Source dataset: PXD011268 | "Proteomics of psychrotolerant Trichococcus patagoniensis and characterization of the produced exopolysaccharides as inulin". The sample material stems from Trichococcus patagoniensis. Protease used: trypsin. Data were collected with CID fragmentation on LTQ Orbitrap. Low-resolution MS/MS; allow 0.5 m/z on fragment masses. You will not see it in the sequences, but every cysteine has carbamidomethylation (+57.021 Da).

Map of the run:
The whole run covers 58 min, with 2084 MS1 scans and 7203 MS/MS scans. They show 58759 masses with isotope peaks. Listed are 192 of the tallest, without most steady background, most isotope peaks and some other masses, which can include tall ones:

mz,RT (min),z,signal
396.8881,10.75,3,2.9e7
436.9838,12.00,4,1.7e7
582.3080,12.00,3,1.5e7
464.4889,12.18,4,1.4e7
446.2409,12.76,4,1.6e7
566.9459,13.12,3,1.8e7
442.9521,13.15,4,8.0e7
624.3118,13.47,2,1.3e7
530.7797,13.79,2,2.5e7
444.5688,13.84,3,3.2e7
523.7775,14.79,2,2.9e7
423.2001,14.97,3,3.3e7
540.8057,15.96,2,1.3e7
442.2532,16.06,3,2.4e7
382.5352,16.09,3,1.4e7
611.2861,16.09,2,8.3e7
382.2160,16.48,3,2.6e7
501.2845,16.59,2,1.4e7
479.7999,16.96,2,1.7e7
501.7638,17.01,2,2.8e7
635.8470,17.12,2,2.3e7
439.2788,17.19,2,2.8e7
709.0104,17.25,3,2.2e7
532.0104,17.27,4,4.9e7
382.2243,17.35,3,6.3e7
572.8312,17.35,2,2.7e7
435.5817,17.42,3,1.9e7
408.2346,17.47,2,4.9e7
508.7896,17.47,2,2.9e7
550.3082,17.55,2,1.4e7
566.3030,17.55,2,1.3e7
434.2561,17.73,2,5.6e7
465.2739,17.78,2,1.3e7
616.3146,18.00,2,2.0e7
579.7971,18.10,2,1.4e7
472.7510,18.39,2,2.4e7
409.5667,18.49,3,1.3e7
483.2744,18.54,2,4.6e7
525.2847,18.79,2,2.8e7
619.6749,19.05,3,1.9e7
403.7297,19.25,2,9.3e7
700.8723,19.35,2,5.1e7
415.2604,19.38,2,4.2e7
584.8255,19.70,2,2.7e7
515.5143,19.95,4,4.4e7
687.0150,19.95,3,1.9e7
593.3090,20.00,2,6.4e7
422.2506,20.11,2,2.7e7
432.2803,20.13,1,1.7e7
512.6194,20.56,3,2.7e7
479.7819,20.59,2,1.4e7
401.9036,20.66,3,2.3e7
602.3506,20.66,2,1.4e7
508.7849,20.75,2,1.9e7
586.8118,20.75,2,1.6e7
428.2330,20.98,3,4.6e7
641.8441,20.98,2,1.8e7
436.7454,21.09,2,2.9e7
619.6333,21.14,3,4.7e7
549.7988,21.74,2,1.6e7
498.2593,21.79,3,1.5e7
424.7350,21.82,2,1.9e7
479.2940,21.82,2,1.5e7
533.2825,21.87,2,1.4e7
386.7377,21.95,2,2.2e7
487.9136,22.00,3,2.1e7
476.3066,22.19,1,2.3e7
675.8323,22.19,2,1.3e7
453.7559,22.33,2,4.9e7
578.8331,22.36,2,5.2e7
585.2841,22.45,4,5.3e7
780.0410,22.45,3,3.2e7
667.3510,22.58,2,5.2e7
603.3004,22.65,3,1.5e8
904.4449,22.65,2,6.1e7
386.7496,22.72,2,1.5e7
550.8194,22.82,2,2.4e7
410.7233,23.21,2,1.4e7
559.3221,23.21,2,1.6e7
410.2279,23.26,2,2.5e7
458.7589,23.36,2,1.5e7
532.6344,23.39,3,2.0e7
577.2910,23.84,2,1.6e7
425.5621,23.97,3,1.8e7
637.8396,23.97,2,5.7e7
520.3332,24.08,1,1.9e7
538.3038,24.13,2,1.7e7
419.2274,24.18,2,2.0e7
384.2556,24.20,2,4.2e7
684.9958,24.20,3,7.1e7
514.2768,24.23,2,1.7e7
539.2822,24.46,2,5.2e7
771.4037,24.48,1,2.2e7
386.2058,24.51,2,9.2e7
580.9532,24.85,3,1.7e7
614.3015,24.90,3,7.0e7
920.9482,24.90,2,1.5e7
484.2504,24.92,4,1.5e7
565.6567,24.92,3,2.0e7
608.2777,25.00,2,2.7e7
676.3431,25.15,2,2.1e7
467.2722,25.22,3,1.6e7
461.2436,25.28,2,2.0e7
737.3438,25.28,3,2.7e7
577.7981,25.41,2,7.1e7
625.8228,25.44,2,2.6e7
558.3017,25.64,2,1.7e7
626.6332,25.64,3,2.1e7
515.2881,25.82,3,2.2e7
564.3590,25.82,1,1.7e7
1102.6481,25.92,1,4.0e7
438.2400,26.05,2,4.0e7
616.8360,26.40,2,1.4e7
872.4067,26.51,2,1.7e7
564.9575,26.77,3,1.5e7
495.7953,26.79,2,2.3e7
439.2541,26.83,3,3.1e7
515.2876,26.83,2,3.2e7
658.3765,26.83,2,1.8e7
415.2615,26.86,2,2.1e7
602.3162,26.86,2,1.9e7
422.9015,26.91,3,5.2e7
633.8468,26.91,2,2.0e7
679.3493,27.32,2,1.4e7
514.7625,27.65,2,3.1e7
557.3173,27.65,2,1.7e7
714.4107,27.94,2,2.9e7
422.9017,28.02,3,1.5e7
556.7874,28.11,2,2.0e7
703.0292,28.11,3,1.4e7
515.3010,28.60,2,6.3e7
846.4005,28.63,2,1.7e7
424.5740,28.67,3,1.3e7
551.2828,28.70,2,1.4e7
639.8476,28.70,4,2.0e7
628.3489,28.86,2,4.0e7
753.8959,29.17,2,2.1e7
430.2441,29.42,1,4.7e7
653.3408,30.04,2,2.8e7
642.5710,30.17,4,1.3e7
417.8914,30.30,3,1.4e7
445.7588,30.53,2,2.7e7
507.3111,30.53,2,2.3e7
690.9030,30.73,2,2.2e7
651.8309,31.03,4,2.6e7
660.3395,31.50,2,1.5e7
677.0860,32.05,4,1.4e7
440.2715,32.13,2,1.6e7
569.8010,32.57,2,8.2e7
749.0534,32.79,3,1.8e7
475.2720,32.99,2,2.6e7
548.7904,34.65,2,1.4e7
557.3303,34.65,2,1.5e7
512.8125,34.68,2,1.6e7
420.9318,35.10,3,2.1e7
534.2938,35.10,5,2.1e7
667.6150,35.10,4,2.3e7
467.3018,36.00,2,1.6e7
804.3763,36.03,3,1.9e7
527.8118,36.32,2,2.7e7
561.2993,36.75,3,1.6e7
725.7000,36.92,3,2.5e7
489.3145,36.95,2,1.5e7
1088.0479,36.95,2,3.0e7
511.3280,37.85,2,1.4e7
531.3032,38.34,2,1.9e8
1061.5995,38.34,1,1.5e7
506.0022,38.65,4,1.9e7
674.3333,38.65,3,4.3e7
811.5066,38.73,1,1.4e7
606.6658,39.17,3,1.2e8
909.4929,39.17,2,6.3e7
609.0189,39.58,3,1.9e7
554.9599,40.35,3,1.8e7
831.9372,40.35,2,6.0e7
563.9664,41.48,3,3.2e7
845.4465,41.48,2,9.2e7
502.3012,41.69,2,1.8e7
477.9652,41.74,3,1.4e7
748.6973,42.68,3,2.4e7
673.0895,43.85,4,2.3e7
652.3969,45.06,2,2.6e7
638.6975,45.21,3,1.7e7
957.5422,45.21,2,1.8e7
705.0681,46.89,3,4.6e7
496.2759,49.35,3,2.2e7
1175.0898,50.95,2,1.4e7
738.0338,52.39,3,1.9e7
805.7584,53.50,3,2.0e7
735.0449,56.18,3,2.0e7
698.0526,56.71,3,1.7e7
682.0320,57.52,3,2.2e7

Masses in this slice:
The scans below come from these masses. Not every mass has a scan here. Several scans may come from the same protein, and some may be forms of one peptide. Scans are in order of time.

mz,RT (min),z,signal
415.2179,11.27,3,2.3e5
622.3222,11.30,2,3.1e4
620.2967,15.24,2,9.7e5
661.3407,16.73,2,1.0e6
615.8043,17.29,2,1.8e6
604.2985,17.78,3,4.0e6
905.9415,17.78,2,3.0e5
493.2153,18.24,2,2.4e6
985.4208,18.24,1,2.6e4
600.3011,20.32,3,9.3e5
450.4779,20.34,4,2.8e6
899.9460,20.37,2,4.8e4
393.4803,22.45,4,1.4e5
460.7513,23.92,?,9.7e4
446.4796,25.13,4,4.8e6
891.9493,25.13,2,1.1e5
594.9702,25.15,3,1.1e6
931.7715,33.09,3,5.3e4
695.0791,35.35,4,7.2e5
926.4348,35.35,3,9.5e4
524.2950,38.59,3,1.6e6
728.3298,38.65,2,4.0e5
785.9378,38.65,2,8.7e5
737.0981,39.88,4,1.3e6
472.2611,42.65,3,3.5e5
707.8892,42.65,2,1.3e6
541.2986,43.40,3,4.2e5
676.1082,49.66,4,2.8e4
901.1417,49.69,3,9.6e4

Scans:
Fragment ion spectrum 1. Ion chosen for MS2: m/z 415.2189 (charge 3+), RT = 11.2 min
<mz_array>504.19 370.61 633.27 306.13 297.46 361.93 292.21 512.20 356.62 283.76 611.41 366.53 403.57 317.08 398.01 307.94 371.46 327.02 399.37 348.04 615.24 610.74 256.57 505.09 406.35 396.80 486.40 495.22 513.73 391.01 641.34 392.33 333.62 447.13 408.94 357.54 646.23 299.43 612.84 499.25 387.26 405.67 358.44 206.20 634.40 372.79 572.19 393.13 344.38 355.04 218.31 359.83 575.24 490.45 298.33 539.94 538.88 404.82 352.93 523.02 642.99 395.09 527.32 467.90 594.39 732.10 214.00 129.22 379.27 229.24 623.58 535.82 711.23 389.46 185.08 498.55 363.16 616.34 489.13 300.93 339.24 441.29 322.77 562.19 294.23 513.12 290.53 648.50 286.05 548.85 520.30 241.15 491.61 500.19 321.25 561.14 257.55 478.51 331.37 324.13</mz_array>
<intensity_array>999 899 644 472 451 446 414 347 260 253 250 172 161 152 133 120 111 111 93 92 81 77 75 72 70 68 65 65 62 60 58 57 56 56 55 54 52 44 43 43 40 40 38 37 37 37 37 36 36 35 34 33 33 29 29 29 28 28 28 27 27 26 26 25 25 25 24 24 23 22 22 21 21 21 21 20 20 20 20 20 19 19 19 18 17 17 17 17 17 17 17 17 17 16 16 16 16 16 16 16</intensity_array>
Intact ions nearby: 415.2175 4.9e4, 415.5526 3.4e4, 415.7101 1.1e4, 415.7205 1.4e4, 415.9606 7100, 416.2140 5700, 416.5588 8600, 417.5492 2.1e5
Rank 1: ARGINVEGNDAK [99%]
Source protein: Glutamate synthase (NADH) small subunit (C8U37_10540, A0A2T5IMU9)
Ions assigned:
306.13 → b6++
317.08 → y6++
361.93 → b7-H2O++
366.53 → y7++
370.61 → b7++
398.01 → b4
399.37 → b8++
504.19 → y5
505.09 → y5 M+1
512.20 → b5
513.12 → b5 M+1
611.41 → b6
615.24 → y6-H2O
616.34 → y6-H2O M+1
633.27 → y6
634.40 → y6 M+1

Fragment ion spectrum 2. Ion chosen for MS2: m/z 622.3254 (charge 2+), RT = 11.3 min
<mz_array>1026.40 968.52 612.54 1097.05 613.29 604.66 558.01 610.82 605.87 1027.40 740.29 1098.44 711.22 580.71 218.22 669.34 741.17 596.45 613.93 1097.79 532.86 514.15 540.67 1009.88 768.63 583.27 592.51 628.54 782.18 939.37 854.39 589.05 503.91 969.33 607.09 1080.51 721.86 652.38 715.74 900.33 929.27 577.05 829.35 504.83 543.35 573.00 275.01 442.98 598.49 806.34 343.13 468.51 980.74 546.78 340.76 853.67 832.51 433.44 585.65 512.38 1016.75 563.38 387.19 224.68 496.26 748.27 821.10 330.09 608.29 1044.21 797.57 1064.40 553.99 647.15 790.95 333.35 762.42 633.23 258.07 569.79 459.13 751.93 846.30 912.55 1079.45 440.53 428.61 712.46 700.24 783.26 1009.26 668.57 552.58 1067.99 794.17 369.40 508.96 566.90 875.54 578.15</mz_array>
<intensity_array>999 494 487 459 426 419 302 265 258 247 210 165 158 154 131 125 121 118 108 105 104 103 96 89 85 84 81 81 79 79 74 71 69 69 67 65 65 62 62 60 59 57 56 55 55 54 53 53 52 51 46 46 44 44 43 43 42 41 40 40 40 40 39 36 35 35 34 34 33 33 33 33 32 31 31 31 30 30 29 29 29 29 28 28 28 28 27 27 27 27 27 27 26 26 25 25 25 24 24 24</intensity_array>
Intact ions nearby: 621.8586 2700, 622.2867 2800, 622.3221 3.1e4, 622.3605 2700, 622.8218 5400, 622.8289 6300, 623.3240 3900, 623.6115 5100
Rank 1: ARGINVEGNDAK [99%]
Source protein: Glutamate synthase (NADH) small subunit (C8U37_10540, A0A2T5IMU9)
Ions assigned:
218.22 → y2
583.27 → a6
613.29 → p-H2O++
633.23 → y6
740.29 → b7
741.17 → b7 M+1
846.30 → y8
1026.40 → b10
1027.40 → b10 M+1
1079.45 → b11-H2O
1080.51 → b11-NH3

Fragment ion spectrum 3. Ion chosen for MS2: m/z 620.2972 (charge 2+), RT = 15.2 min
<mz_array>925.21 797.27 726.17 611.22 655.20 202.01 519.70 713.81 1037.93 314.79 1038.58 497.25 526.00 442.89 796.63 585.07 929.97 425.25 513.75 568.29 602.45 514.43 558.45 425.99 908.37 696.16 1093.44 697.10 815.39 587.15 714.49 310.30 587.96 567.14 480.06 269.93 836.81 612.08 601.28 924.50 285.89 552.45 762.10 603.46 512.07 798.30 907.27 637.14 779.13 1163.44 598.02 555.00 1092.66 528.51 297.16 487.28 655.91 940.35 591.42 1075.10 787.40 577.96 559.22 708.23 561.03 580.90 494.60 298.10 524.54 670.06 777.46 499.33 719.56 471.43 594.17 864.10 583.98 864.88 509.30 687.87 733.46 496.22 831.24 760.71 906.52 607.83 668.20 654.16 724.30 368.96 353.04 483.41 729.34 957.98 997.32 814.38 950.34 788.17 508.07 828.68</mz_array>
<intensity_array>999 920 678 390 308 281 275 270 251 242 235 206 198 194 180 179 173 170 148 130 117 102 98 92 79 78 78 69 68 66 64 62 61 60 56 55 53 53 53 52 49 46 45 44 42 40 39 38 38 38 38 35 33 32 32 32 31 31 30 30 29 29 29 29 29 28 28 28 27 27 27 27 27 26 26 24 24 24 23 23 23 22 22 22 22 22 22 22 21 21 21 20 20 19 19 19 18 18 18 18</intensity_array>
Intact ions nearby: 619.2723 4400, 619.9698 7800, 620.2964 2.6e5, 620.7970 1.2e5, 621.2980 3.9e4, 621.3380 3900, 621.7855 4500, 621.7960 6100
Rank 1: SNIQAAETDYK [99%]
Source protein: Glutamate synthase (NADH) small subunit (C8U37_10540, A0A2T5IMU9)
Ions assigned:
202.01 → b2
314.79 → b3
425.25 → y3 or b4-H2O
425.99 → b4-NH3
442.89 → b4
497.25 → b5-NH3
519.70 → y9++
526.00 → y4
567.14 → b6-H2O
585.07 → b6
611.22 → p-H2O++
637.14 → y5-H2O
655.20 → y5
696.16 → b7-H2O
708.23 → y6-H2O
726.17 → y6
779.13 → y7-H2O
797.27 → y7
907.27 → y8-H2O
925.21 → y8
1038.58 → y9
1093.44 → b10

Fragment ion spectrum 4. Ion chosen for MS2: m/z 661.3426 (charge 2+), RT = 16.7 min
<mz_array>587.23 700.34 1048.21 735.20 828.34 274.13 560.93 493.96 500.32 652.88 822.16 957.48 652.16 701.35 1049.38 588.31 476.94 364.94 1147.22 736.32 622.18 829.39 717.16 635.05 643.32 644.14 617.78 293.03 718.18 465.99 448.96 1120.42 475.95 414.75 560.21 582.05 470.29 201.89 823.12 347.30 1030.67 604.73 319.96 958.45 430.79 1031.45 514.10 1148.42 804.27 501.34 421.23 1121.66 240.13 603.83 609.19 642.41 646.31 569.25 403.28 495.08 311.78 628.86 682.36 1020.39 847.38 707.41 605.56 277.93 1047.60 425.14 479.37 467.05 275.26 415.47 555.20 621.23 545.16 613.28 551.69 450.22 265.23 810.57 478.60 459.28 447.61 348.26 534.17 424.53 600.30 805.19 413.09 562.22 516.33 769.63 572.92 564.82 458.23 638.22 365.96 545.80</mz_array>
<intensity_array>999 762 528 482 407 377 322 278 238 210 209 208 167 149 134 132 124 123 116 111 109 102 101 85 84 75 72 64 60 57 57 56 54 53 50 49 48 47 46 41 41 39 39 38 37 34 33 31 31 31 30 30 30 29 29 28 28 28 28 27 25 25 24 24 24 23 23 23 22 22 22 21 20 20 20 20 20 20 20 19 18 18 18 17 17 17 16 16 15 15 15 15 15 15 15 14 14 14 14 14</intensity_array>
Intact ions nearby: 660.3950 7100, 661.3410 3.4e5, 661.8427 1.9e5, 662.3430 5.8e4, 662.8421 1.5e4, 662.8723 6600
Rank 1: SNYEKISPEVR [99%]
Source protein: Glutamate synthase (NADH) small subunit (C8U37_10540, A0A2T5IMU9)
Ions assigned:
201.89 → b2
274.13 → y2
364.94 → b3
365.96 → b3 M+1
465.99 → a4
475.95 → b4-H2O
476.94 → b4-NH3
493.96 → b4
495.08 → b4 M+1
500.32 → y4
501.34 → y4 M+1
560.93 → y9++
569.25 → y5-H2O
587.23 → y5
588.31 → y5 M+1
622.18 → b5
652.16 → p-H2O++
682.36 → y6-H2O
700.34 → y6
701.35 → y6 M+1
717.16 → b6-H2O
735.20 → b6
736.32 → b6 M+1
804.27 → b7-H2O
822.16 → b7
823.12 → b7 M+1
828.34 → y7
829.39 → y7 M+1
957.48 → y8
958.45 → y8 M+1
1020.39 → a9
1048.21 → b9
1049.38 → b9 M+1
1120.42 → y9
1147.22 → b10
1148.42 → b10 M+1

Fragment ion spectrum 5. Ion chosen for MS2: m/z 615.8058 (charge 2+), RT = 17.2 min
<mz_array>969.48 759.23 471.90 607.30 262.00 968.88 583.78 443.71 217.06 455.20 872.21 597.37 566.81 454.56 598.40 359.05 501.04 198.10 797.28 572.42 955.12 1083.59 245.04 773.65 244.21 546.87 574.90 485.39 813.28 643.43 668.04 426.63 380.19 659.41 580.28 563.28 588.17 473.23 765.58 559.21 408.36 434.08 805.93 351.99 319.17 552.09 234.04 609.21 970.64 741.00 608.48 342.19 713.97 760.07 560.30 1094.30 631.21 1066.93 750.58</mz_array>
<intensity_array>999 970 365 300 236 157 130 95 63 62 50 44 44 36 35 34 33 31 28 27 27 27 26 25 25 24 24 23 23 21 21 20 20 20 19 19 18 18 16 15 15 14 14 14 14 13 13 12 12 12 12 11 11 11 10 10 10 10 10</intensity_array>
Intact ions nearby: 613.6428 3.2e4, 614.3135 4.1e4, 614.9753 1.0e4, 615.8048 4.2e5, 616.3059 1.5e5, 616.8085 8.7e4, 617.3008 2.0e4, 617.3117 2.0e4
Rank 1: M[Oxidation]NPIPVEGTEK [99%]
Source protein: Glutamate synthase (NADH) small subunit (C8U37_10540, A0A2T5IMU9)
Ions assigned:
245.04 → b2-NH3
262.00 → b2
380.19 → y7++
455.20 → b4-NH3
471.90 → b4
485.39 → y9++
759.23 → y7
760.07 → y7 M+1
797.28 → b7
872.21 → y8
969.48 → y9
970.64 → y9 M+1
1083.59 → y10

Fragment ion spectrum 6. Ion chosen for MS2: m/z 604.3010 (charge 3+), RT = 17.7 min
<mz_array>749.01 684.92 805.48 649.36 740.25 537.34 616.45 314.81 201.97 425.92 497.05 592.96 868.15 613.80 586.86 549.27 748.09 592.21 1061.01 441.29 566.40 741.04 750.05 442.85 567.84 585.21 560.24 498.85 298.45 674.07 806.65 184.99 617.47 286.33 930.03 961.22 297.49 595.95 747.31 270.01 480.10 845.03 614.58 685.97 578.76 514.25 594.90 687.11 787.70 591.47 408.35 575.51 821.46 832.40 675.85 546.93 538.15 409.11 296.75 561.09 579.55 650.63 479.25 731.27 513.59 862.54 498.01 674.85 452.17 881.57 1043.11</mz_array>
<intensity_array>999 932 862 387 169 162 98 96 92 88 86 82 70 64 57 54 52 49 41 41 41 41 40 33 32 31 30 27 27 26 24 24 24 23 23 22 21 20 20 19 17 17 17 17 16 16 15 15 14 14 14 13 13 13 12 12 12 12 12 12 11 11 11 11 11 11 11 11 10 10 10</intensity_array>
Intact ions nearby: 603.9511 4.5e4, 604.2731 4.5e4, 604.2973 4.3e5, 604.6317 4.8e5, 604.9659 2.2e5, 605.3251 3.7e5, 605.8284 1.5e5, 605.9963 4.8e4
Against scan 3, the neutral mass is about 571.30 Da heavier. Recurring here: that scan's b2, b3, b4 and b6. Moved by the same mass, divided by the ion's charge: scan 3's y9++ to 805.48 (y14++ here).
Rank 1: SNIQAAETDYKTNVEK [99%]
Source protein: Glutamate synthase (NADH) small subunit (C8U37_10540, A0A2T5IMU9)
Ions assigned:
201.97 → b2
314.81 → b3
425.92 → b4-NH3
442.85 → b4
497.05 → b5-NH3
498.01 → b5-NH3 M+1
537.34 → y14+++
549.27 → y9++
585.21 → b6
613.80 → y10++
649.36 → y11++
684.92 → y12++
740.25 → y13-NH3++ or y13-H2O++
749.01 → y13++
805.48 → y14++
930.03 → b9

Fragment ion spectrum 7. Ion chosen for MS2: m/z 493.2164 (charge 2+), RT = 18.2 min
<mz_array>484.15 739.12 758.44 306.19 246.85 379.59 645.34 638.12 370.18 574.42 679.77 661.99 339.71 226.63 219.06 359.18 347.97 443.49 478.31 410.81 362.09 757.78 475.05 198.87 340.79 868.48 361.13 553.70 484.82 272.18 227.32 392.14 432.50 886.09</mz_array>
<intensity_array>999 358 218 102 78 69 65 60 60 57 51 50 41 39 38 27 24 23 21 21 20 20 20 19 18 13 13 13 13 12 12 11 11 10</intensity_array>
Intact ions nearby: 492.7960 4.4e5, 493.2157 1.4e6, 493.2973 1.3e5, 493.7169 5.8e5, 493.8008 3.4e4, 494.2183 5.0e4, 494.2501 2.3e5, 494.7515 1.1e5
Rank 1: VFTCGDMR [98%]
Source protein: Glutamate synthase (NADH) small subunit (C8U37_10540, A0A2T5IMU9)
Ions assigned:
219.06 → a2
246.85 → b2
306.19 → y2
347.97 → b3
370.18 → y6++
443.49 → y7++
484.15 → p-H2O++
638.12 → y5
661.99 → b6-H2O
739.12 → y6

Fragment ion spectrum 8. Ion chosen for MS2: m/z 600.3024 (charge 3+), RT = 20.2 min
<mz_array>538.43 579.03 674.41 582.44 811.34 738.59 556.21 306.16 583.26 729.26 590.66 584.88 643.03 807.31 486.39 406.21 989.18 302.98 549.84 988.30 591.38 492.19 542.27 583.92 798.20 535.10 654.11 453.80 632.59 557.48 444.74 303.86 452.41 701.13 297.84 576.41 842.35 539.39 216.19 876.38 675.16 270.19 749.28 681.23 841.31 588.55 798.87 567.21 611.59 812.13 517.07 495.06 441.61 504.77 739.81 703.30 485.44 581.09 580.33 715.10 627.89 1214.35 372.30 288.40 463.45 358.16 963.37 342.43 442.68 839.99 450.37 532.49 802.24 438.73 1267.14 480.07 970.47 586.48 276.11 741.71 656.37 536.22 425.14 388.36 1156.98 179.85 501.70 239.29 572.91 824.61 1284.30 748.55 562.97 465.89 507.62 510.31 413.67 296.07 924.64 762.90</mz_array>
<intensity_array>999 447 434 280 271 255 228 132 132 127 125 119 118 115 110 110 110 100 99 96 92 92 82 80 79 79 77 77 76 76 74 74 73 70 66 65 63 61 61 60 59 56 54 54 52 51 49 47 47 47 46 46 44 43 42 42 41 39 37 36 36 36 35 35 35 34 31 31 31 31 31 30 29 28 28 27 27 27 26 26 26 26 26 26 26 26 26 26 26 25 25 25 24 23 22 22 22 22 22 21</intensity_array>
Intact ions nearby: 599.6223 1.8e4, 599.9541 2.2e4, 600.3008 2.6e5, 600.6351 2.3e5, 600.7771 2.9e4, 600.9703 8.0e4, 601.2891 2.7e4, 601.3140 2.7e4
Rank 1: SVHQFEIM[Oxidation]PQAPDKR [99%]
Source protein: Glutamate synthase (NADH) small subunit (C8U37_10540, A0A2T5IMU9)
Ions assigned:
296.07 → a3
302.98 → y2
306.16 → b3-H2O
406.21 → y7++
538.43 → y13+++
542.27 → b14+++
643.03 → b11++
674.41 → y11++
729.26 → y12-H2O++
738.59 → y12++
807.31 → y13++
811.34 → y7
841.31 → b7
988.30 → b8

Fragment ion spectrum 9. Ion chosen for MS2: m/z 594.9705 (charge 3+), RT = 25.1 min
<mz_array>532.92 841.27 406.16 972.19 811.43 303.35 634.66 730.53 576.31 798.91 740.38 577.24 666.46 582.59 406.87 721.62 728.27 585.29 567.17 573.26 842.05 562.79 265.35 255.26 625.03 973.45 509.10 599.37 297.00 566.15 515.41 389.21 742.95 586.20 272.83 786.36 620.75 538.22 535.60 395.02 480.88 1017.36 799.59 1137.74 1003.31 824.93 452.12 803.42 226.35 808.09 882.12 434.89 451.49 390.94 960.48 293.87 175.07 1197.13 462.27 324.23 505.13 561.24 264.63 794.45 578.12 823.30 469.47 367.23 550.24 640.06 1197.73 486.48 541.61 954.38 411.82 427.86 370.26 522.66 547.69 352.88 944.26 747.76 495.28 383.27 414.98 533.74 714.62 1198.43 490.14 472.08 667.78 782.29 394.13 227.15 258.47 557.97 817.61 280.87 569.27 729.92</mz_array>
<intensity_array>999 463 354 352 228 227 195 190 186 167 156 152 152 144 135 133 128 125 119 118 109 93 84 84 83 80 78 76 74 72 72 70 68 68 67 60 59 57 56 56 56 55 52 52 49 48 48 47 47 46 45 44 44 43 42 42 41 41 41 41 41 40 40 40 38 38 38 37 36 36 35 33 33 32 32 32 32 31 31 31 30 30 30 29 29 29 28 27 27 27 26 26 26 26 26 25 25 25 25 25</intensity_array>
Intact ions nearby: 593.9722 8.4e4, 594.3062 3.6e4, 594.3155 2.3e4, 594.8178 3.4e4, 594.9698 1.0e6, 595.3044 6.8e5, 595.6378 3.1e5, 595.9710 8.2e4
Relative to scan 8, the neutral mass is about 16.00 Da lighter. Shared peaks include that scan's b7, y2, y7 and y7++. Shifted by that mass, divided by the ion's charge: scan 8's b8 to 972.19, b11++ to 634.66, y11++ to 666.46, y12++ to 730.53, y13++ to 798.91.
Rank 1: SVHQFEIMPQAPDKR [99%]
Source protein: Glutamate synthase (NADH) small subunit (C8U37_10540, A0A2T5IMU9)
Ions assigned:
175.07 → y1
303.35 → y2
324.23 → b3
406.16 → y7++
452.12 → b4
532.92 → y13+++
634.66 → b11++
666.46 → y11++
728.27 → b6
730.53 → y12++
798.91 → y13++
811.43 → y7
841.27 → b7
972.19 → b8

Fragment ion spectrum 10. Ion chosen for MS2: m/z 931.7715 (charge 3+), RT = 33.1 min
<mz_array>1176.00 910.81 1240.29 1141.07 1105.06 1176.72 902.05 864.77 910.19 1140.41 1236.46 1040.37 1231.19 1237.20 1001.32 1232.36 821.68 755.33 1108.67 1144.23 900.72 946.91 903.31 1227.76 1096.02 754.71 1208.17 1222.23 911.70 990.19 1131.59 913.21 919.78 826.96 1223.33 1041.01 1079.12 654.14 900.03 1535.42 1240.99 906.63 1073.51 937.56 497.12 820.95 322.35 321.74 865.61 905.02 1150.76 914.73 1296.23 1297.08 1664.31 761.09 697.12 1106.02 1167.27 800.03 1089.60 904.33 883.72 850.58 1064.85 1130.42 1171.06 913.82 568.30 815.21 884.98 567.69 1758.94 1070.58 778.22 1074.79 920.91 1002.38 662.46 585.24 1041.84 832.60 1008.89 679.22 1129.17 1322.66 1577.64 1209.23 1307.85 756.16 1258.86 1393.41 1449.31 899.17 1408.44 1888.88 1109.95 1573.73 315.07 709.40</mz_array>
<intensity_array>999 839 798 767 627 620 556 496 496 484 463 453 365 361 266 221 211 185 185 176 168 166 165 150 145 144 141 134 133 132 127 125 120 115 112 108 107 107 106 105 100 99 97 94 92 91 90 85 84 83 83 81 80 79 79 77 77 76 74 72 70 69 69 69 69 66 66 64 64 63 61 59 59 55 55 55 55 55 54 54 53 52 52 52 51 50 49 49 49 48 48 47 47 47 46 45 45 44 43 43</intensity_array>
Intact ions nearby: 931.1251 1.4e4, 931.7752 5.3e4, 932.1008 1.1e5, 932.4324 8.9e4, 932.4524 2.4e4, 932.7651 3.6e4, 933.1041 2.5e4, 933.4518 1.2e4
Compared with scan 6, this peptide measures about 982.41 Da heavier. Shared peaks include that scan's b3 and b6. Shifted by that mass, divided by the ion's charge: scan 6's y9++ to 1040.37 (y17++ here), y10++ to 1105.06 (y18++ here), y11++ to 1140.41 (y19++ here), y12++ to 1176.00 (y20++ here), y13++ to 1240.29 (y21++ here).
Rank 1: SNIQAAETDYKTNVEKVFTCGDM[Oxidation]R [99%]
Source protein: Glutamate synthase (NADH) small subunit (C8U37_10540, A0A2T5IMU9)
Ions assigned:
315.07 → b3
497.12 → b5-NH3
567.69 → y14+++
568.30 → b6-NH3
585.24 → b6
654.14 → y5
679.22 → y11++
755.33 → y6
756.16 → y6 M+1
815.21 → b8
864.77 → y22+++
902.05 → y7
913.21 → b9-NH3
937.56 → b17-H2O++
946.91 → b17++
990.19 → y16++
1001.32 → y8
1002.38 → y8 M+1
1040.37 → y17++
1070.58 → b19++
1096.02 → y18-H2O++
1105.06 → y18++
1131.59 → y19-H2O++
1140.41 → y19++
1150.76 → b20++
1176.00 → y20++
1227.76 → b22-H2O++
1231.19 → y21-H2O++
1236.46 → b22++
1240.29 → y21++
1322.66 → b12
1535.42 → b14

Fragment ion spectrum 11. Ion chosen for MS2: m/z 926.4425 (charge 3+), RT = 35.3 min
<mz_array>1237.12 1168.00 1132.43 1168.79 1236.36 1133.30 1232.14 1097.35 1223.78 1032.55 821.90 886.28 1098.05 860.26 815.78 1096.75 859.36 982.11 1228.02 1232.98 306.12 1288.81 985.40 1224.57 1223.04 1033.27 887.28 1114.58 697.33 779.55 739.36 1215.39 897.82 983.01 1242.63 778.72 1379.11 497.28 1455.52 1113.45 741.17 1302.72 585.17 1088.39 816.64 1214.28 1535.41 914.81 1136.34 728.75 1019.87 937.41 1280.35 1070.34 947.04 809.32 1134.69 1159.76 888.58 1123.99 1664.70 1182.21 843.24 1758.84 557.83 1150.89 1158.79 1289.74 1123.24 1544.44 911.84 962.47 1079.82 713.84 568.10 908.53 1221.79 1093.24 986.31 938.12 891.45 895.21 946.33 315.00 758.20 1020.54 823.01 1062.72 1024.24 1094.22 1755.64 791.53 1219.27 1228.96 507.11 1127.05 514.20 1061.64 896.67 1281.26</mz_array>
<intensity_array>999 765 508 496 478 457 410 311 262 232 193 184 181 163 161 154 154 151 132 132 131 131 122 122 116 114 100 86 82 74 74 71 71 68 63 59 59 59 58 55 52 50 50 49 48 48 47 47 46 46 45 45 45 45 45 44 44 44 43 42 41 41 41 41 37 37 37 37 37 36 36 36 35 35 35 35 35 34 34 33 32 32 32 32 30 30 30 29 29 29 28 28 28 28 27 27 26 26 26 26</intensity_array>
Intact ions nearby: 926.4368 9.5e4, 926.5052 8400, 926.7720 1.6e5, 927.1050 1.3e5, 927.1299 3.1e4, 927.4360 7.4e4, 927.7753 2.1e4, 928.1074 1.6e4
Relative to scan 10, this peptide measures about 15.99 Da lighter. The peaks in common include scan 10's b3, b6 and b22++. Moved by the same mass, divided by the ion's charge: that scan's y6 to 739.36, y7 to 886.28, y8 to 985.40, y16++ to 982.11, y17++ to 1032.55.
Rank 1: SNIQAAETDYKTNVEKVFTCGDMR [99%]
Source protein: Glutamate synthase (NADH) small subunit (C8U37_10540, A0A2T5IMU9)
Ions assigned:
306.12 → y2
315.00 → b3
497.28 → b5-NH3
514.20 → b5
585.17 → b6
697.33 → b7-NH3
739.36 → y6
821.90 → y21+++
859.36 → y22+++
886.28 → y7
887.28 → y7 M+1
982.11 → y16++
985.40 → y8
986.31 → y8 M+1
1032.55 → y17++
1097.35 → y18++
1113.45 → y9
1132.43 → y19++
1168.00 → y20++
1223.04 → y21-H2O++
1228.02 → b22-NH3++ or b22-H2O++
1232.14 → y21++
1236.36 → b22++
1242.63 → y10
1288.81 → y22++
1455.52 → y12
1664.70 → b15

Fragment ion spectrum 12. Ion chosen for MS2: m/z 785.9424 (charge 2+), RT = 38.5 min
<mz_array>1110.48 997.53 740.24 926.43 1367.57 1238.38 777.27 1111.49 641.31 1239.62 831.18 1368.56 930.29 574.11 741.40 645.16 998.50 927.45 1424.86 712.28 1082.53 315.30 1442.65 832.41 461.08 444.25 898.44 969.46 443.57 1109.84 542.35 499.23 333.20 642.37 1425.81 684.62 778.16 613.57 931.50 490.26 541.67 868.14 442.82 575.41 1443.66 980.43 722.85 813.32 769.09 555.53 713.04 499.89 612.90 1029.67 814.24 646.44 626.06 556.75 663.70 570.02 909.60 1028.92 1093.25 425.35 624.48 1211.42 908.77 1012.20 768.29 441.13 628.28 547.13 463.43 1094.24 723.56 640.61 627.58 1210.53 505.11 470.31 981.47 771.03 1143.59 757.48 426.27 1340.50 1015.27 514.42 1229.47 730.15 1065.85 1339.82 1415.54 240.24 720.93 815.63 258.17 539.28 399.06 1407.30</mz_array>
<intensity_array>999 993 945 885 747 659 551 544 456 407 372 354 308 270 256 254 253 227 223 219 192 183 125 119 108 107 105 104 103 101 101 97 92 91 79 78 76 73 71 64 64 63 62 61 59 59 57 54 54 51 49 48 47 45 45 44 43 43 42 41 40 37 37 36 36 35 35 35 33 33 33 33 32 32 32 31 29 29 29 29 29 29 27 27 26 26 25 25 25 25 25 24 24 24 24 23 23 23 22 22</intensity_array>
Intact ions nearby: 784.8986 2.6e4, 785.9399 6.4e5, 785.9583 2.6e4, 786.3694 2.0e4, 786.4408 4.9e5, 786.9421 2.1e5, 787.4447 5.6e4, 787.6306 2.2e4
Rank 1: RGQSLVVWALQEGK [99%]
Source protein: Glutamate synthase (NADH) small subunit (C8U37_10540, A0A2T5IMU9)
Ions assigned:
333.20 → y3
461.08 → y4
499.23 → b9++
542.35 → b5
574.11 → y5
641.31 → b6
642.37 → b6 M+1
645.16 → y6
712.28 → a7
740.24 → b7
741.40 → b7 M+1
813.32 → y7-H2O
831.18 → y7
898.44 → a8
926.43 → b8
927.45 → b8 M+1
930.29 → y8
969.46 → a9
980.43 → b9-NH3
981.47 → b9-NH3 M+1
997.53 → b9
998.50 → b9 M+1
1082.53 → a10
1110.48 → b10
1111.49 → b10 M+1
1211.42 → y11-H2O
1229.47 → y11
1238.38 → b11
1340.50 → y12-NH3
1367.57 → b12
1368.56 → b12 M+1

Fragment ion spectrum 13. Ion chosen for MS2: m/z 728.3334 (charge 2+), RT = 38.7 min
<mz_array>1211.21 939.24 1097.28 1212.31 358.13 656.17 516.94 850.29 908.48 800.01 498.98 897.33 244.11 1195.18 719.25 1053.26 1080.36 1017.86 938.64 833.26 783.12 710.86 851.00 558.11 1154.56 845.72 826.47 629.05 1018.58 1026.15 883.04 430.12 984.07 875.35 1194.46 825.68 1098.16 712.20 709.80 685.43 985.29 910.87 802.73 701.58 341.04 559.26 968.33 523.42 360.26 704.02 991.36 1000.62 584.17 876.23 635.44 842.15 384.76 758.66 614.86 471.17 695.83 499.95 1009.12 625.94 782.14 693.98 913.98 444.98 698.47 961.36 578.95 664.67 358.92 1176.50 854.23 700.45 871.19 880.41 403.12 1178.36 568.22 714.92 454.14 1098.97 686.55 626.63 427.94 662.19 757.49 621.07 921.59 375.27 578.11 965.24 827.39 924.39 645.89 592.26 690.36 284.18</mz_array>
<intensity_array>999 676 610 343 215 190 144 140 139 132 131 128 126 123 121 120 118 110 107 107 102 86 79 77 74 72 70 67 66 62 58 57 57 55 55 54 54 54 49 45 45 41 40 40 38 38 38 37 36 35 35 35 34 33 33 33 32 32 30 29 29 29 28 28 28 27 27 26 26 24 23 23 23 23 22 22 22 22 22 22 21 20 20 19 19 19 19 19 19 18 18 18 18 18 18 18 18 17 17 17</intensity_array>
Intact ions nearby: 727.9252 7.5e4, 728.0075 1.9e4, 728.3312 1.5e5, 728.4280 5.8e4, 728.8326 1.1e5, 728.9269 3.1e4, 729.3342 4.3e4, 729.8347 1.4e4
Rank 1: DADTNPWPEWPK [99%]
Source protein: Glutamate synthase (NADH) small subunit (C8U37_10540, A0A2T5IMU9)
Ions assigned:
244.11 → y2
403.12 → b4
430.12 → y3
498.98 → b5-H2O
516.94 → b5
656.17 → y5
719.25 → p-H2O++
782.14 → b7-H2O
783.12 → b7-NH3
800.01 → b7
842.15 → y6
897.33 → b8
939.24 → y7
1009.12 → b9-NH3
1026.15 → b9
1053.26 → y8
1194.46 → b10-H2O
1195.18 → b10-NH3

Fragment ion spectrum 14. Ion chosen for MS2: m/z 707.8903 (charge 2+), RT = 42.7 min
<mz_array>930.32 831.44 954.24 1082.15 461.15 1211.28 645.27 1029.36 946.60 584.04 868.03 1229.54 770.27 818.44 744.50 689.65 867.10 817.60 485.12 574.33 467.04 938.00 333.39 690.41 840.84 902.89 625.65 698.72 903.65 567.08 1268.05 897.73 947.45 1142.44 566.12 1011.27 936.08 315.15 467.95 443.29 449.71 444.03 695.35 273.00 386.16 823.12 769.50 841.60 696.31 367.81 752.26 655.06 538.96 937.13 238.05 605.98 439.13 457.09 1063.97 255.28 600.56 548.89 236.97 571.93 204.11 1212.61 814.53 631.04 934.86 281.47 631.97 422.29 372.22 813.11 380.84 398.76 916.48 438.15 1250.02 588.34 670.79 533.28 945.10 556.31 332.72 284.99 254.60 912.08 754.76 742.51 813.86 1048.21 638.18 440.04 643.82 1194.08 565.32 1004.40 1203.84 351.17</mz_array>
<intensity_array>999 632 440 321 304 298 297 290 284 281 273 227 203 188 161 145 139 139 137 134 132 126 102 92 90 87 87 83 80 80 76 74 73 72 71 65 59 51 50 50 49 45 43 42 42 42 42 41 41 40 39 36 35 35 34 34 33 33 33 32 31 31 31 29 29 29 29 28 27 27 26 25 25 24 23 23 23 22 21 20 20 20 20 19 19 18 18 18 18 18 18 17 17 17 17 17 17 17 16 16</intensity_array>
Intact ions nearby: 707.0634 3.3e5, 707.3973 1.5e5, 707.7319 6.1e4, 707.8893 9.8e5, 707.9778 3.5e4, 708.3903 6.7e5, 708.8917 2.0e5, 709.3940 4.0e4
Against scan 12, this peptide measures about 156.10 Da lighter. Shared peaks include that scan's y4, y5, y6, y7, y8 and y11. Shifted by that mass: scan 12's b5 to 386.16 (b4 here), b6 to 485.12 (b5 here), b7 to 584.04 (b6 here), b8 to 770.27 (b7 here), b10 to 954.24 (b9 here).
Rank 1: GQSLVVWALQEGK [99%]
Source protein: Glutamate synthase (NADH) small subunit (C8U37_10540, A0A2T5IMU9)
Ions assigned:
204.11 → y2
273.00 → b3
386.16 → b4
444.03 → y4-NH3
461.15 → y4
467.04 → b5-H2O
467.95 → b5-H2O M+1
485.12 → b5
566.12 → b6-H2O
567.08 → b6-NH3
574.33 → y5
584.04 → b6
645.27 → y6
698.72 → p-H2O++
752.26 → b7-H2O
770.27 → b7
831.44 → y7
930.32 → y8
954.24 → b9
1029.36 → y9
1142.44 → y10
1211.28 → b11
1212.61 → y11-NH3
1229.54 → y11

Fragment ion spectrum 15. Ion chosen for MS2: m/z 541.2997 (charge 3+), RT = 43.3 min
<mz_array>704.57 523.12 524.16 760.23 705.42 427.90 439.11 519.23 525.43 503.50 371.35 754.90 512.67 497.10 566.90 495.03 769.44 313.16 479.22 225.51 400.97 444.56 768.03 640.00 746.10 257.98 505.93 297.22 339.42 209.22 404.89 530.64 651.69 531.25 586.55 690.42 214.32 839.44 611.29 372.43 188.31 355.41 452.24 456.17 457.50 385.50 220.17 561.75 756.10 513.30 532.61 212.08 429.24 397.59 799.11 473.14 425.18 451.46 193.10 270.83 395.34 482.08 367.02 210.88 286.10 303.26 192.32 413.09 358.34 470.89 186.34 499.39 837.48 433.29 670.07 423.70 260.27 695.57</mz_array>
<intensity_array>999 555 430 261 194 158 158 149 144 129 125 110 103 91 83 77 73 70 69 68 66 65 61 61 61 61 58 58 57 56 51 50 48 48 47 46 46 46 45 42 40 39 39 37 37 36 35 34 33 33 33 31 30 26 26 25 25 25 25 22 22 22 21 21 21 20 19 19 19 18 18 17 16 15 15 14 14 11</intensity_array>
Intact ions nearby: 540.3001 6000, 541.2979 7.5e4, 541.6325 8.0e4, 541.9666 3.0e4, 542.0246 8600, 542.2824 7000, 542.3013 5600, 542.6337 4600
Rank 1: not identified

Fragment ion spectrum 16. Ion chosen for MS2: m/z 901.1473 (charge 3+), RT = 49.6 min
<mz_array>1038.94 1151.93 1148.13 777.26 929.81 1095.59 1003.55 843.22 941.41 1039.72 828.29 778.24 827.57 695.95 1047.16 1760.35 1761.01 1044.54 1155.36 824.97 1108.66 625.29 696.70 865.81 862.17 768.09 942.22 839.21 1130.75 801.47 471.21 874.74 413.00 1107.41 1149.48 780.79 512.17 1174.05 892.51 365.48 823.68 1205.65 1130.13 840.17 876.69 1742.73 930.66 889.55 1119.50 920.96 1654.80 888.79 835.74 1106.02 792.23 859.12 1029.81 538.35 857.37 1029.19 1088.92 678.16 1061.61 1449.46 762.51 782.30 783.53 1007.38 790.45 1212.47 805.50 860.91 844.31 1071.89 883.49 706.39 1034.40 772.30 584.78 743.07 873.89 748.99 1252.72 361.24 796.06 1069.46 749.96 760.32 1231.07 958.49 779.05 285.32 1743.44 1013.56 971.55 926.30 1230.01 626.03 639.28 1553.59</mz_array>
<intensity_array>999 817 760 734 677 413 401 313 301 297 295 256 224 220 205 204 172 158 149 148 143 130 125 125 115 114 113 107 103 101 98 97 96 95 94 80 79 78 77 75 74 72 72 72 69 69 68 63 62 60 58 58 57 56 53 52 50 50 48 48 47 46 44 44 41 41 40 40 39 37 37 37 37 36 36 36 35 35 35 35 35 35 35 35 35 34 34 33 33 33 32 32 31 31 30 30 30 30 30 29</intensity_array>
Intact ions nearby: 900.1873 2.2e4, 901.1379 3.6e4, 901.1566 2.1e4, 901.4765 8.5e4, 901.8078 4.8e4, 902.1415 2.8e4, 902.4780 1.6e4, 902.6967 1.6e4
Rank 1: ADLVLLAM[Oxidation]GFTGPEDTIPDELALKR [99%]
Source protein: Glutamate synthase (NADH) small subunit (C8U37_10540, A0A2T5IMU9)
Ions assigned:
471.21 → y8++
512.17 → b5
625.29 → b6
678.16 → b7-H2O
768.09 → y14-H2O++ or y21+++
777.26 → y14++
801.47 → y22+++
828.29 → y15++
839.21 → y23+++
843.22 → b8
929.81 → y17++
941.41 → y8
942.22 → y8 M+1
1003.55 → y18++
1038.94 → y19++
1047.16 → b10
1095.59 → y20++
1148.13 → b11
1151.93 → y21++
1155.36 → y10
1553.59 → y14
1654.80 → y15

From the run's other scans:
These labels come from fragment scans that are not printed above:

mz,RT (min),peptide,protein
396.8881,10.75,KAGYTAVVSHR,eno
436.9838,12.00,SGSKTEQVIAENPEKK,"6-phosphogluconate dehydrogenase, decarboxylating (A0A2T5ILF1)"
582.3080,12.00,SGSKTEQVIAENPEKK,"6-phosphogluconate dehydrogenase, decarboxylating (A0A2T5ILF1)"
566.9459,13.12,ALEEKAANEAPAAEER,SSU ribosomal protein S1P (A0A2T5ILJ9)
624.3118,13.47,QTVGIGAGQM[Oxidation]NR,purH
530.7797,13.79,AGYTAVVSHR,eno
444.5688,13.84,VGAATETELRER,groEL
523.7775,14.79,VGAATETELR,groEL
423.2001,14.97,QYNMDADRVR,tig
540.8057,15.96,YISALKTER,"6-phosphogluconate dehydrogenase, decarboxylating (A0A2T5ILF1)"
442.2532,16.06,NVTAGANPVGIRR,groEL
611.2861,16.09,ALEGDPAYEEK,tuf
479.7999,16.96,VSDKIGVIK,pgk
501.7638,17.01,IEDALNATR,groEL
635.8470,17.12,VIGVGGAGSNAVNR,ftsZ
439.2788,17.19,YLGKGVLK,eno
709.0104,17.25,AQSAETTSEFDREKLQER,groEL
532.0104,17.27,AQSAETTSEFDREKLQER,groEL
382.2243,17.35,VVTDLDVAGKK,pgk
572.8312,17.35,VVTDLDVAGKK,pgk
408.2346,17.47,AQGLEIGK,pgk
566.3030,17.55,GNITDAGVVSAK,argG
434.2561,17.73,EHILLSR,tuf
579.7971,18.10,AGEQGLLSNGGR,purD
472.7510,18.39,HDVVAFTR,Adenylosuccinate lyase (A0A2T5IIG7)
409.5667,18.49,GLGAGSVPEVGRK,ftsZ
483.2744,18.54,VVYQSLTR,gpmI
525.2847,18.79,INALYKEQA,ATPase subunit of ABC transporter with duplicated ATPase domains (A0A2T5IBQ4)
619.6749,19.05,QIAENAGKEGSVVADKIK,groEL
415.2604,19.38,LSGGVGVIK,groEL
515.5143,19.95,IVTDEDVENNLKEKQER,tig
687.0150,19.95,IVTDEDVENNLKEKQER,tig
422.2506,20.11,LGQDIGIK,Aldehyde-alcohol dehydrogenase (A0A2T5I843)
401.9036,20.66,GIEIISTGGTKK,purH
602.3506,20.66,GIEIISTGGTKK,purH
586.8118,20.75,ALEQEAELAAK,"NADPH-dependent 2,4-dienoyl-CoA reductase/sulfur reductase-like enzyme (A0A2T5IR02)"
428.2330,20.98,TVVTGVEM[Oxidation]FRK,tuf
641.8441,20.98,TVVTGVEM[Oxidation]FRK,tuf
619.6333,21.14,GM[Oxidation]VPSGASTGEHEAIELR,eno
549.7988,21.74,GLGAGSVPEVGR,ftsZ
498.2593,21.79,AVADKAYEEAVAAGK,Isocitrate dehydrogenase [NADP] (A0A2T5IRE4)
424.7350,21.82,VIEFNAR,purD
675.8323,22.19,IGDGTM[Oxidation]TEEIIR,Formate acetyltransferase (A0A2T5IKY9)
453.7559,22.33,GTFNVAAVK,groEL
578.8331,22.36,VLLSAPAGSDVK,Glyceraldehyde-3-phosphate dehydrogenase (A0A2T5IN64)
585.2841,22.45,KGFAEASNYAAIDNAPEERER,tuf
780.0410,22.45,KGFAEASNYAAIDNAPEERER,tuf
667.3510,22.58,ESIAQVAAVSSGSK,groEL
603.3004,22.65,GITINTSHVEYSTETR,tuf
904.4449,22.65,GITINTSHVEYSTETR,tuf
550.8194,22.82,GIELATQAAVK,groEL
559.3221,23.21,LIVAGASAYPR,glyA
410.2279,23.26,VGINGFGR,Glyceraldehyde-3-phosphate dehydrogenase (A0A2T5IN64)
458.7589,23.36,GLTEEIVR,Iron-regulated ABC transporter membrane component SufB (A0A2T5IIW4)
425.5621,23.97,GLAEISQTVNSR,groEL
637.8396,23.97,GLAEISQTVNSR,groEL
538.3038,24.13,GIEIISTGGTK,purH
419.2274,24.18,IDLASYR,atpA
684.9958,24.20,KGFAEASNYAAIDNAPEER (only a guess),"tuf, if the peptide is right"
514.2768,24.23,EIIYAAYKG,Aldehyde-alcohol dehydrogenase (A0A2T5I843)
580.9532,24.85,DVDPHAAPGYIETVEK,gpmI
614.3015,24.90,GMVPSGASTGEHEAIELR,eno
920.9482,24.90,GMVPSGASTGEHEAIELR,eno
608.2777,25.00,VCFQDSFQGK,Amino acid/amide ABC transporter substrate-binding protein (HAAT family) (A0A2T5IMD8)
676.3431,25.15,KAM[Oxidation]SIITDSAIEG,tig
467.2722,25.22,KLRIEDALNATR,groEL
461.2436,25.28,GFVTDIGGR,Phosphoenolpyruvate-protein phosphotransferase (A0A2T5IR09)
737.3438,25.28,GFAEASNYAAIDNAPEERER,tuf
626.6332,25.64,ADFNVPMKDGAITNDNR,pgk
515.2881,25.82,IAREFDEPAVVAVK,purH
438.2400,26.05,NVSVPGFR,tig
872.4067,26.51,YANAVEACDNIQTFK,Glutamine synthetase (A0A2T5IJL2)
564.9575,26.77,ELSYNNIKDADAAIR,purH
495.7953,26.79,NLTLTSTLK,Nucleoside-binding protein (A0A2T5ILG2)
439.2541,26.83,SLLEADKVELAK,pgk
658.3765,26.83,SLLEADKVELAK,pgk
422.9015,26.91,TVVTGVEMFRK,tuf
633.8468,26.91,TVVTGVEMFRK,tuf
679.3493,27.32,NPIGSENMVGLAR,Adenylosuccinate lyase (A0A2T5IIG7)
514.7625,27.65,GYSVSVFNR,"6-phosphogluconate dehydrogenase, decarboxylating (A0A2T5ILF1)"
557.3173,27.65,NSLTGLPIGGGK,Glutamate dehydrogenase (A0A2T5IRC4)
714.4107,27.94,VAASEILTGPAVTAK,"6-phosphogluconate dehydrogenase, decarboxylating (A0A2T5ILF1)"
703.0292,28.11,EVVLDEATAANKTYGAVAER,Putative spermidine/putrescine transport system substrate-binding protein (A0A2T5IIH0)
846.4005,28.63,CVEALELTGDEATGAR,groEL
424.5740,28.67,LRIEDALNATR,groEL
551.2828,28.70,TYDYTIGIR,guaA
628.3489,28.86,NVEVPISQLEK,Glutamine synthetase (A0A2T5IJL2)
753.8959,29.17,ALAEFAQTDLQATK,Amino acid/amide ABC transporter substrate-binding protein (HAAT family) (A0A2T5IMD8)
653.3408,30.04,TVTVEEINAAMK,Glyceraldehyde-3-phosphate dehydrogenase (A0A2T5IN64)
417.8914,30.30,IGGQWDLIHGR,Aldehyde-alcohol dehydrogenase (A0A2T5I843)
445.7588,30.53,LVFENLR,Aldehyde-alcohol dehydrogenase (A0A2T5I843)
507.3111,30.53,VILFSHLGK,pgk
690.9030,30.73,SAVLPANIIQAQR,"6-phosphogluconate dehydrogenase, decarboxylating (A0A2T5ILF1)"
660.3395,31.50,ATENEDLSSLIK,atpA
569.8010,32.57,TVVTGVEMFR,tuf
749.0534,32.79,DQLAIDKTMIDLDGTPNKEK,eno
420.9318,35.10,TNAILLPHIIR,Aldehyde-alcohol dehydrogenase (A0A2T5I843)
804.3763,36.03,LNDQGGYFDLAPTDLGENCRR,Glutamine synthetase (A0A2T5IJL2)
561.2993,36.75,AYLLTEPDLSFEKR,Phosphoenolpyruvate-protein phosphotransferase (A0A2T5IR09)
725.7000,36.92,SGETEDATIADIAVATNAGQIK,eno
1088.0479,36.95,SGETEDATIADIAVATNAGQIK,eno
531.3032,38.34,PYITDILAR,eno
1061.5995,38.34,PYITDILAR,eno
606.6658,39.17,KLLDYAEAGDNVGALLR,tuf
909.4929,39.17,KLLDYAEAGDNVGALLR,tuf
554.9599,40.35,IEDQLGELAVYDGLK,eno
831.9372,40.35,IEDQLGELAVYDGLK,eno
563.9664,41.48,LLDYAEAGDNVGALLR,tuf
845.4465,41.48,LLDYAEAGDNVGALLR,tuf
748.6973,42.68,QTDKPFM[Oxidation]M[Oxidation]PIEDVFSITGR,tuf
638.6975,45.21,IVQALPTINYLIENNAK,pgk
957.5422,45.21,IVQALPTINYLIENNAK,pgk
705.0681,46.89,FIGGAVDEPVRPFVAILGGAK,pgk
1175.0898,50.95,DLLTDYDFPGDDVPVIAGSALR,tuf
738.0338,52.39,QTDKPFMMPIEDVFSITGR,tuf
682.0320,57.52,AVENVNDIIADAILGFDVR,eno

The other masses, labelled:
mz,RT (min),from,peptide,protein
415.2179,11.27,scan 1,ARGINVEGNDAK,Glutamate synthase (NADH) small subunit (A0A2T5IMU9)
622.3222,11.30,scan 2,ARGINVEGNDAK,Glutamate synthase (NADH) small subunit (A0A2T5IMU9)
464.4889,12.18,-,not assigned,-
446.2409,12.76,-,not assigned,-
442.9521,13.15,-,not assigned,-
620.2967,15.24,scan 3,SNIQAAETDYK,Glutamate synthase (NADH) small subunit (A0A2T5IMU9)
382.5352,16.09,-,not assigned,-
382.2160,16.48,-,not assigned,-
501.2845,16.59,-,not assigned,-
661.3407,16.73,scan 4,SNYEKISPEVR,Glutamate synthase (NADH) small subunit (A0A2T5IMU9)
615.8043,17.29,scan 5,M[Oxidation]NPIPVEGTEK,Glutamate synthase (NADH) small subunit (A0A2T5IMU9)
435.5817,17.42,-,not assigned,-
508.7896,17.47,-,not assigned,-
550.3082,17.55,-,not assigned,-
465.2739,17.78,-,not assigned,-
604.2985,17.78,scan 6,SNIQAAETDYKTNVEK,Glutamate synthase (NADH) small subunit (A0A2T5IMU9)
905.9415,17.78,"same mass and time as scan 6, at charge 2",SNIQAAETDYKTNVEK,Glutamate synthase (NADH) small subunit (A0A2T5IMU9)
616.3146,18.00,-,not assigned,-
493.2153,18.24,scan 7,VFTCGDMR,Glutamate synthase (NADH) small subunit (A0A2T5IMU9)
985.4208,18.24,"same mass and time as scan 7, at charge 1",VFTCGDMR,Glutamate synthase (NADH) small subunit (A0A2T5IMU9)
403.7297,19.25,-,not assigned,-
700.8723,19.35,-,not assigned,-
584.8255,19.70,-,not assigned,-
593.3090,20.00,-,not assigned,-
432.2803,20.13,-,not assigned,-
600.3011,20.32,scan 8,SVHQFEIM[Oxidation]PQAPDKR,Glutamate synthase (NADH) small subunit (A0A2T5IMU9)
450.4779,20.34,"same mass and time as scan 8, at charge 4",SVHQFEIM[Oxidation]PQAPDKR,Glutamate synthase (NADH) small subunit (A0A2T5IMU9)
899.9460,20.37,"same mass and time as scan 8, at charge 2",SVHQFEIM[Oxidation]PQAPDKR,Glutamate synthase (NADH) small subunit (A0A2T5IMU9)
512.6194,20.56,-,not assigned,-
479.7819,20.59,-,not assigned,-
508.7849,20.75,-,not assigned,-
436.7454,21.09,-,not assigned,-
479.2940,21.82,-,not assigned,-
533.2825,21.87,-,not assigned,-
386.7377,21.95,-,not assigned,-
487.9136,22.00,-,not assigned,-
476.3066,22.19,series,"likely an ethoxylated polymer, in a series 44.026 Da apart in neutral mass",-
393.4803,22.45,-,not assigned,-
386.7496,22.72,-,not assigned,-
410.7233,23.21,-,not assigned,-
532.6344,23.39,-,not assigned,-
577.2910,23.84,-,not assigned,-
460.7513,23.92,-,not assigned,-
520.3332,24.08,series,"likely an ethoxylated polymer, in a series 44.026 Da apart in neutral mass",-
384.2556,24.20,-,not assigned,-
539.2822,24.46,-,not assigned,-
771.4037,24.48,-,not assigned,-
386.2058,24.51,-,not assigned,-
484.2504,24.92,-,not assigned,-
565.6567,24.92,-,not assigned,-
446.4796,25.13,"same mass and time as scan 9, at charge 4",SVHQFEIMPQAPDKR,Glutamate synthase (NADH) small subunit (A0A2T5IMU9)
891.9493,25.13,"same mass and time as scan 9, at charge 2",SVHQFEIMPQAPDKR,Glutamate synthase (NADH) small subunit (A0A2T5IMU9)
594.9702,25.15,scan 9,SVHQFEIMPQAPDKR,Glutamate synthase (NADH) small subunit (A0A2T5IMU9)
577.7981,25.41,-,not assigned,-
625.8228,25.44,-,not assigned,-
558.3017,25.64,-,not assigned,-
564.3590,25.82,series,"likely an ethoxylated polymer, in a series 44.026 Da apart in neutral mass",-
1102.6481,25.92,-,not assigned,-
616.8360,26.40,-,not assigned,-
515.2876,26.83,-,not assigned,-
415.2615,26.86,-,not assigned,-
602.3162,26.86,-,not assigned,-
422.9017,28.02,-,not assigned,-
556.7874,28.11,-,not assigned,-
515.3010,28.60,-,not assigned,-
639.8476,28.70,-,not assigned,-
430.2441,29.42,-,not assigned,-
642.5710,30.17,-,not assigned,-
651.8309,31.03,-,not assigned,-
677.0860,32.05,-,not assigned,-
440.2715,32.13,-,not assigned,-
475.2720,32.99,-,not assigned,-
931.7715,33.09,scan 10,SNIQAAETDYKTNVEKVFTCGDM[Oxidation]R,Glutamate synthase (NADH) small subunit (A0A2T5IMU9)
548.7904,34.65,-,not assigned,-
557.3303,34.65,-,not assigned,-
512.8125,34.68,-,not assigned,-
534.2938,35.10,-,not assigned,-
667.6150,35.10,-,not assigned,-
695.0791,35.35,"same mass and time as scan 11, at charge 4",SNIQAAETDYKTNVEKVFTCGDMR,Glutamate synthase (NADH) small subunit (A0A2T5IMU9)
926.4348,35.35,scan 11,SNIQAAETDYKTNVEKVFTCGDMR,Glutamate synthase (NADH) small subunit (A0A2T5IMU9)
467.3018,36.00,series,"likely an ethoxylated polymer, in a series 44.026 Da apart in neutral mass",-
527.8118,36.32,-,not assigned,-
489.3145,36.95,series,"likely an ethoxylated polymer, in a series 44.026 Da apart in neutral mass",-
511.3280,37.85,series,"likely an ethoxylated polymer, in a series 44.026 Da apart in neutral mass",-
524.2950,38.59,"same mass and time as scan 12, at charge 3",RGQSLVVWALQEGK,Glutamate synthase (NADH) small subunit (A0A2T5IMU9)
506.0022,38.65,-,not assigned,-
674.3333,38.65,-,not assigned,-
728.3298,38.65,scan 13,DADTNPWPEWPK,Glutamate synthase (NADH) small subunit (A0A2T5IMU9)
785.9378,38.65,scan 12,RGQSLVVWALQEGK,Glutamate synthase (NADH) small subunit (A0A2T5IMU9)
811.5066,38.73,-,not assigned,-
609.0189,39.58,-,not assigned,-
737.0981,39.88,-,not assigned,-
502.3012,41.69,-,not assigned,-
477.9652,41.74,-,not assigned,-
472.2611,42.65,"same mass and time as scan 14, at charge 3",GQSLVVWALQEGK,Glutamate synthase (NADH) small subunit (A0A2T5IMU9)
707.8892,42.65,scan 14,GQSLVVWALQEGK,Glutamate synthase (NADH) small subunit (A0A2T5IMU9)
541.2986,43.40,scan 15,not assigned,-
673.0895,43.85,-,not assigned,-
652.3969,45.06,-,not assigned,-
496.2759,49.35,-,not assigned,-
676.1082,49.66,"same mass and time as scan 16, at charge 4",ADLVLLAM[Oxidation]GFTGPEDTIPDELALKR,Glutamate synthase (NADH) small subunit (A0A2T5IMU9)
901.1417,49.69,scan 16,ADLVLLAM[Oxidation]GFTGPEDTIPDELALKR,Glutamate synthase (NADH) small subunit (A0A2T5IMU9)
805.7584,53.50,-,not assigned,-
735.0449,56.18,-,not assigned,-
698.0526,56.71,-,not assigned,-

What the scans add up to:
- Scans 1, 2, 3, 4, 5, 6, 7, 8, 9, 10, 11, 12, 13, 14 and 16: 12 peptides of Glutamate synthase (NADH) small subunit (C8U37_10540, A0A2T5IMU9). These scans cover residues 13-23, 249-260, 316-342, 397-407, 411-435 and 439-476 of its 493 residues.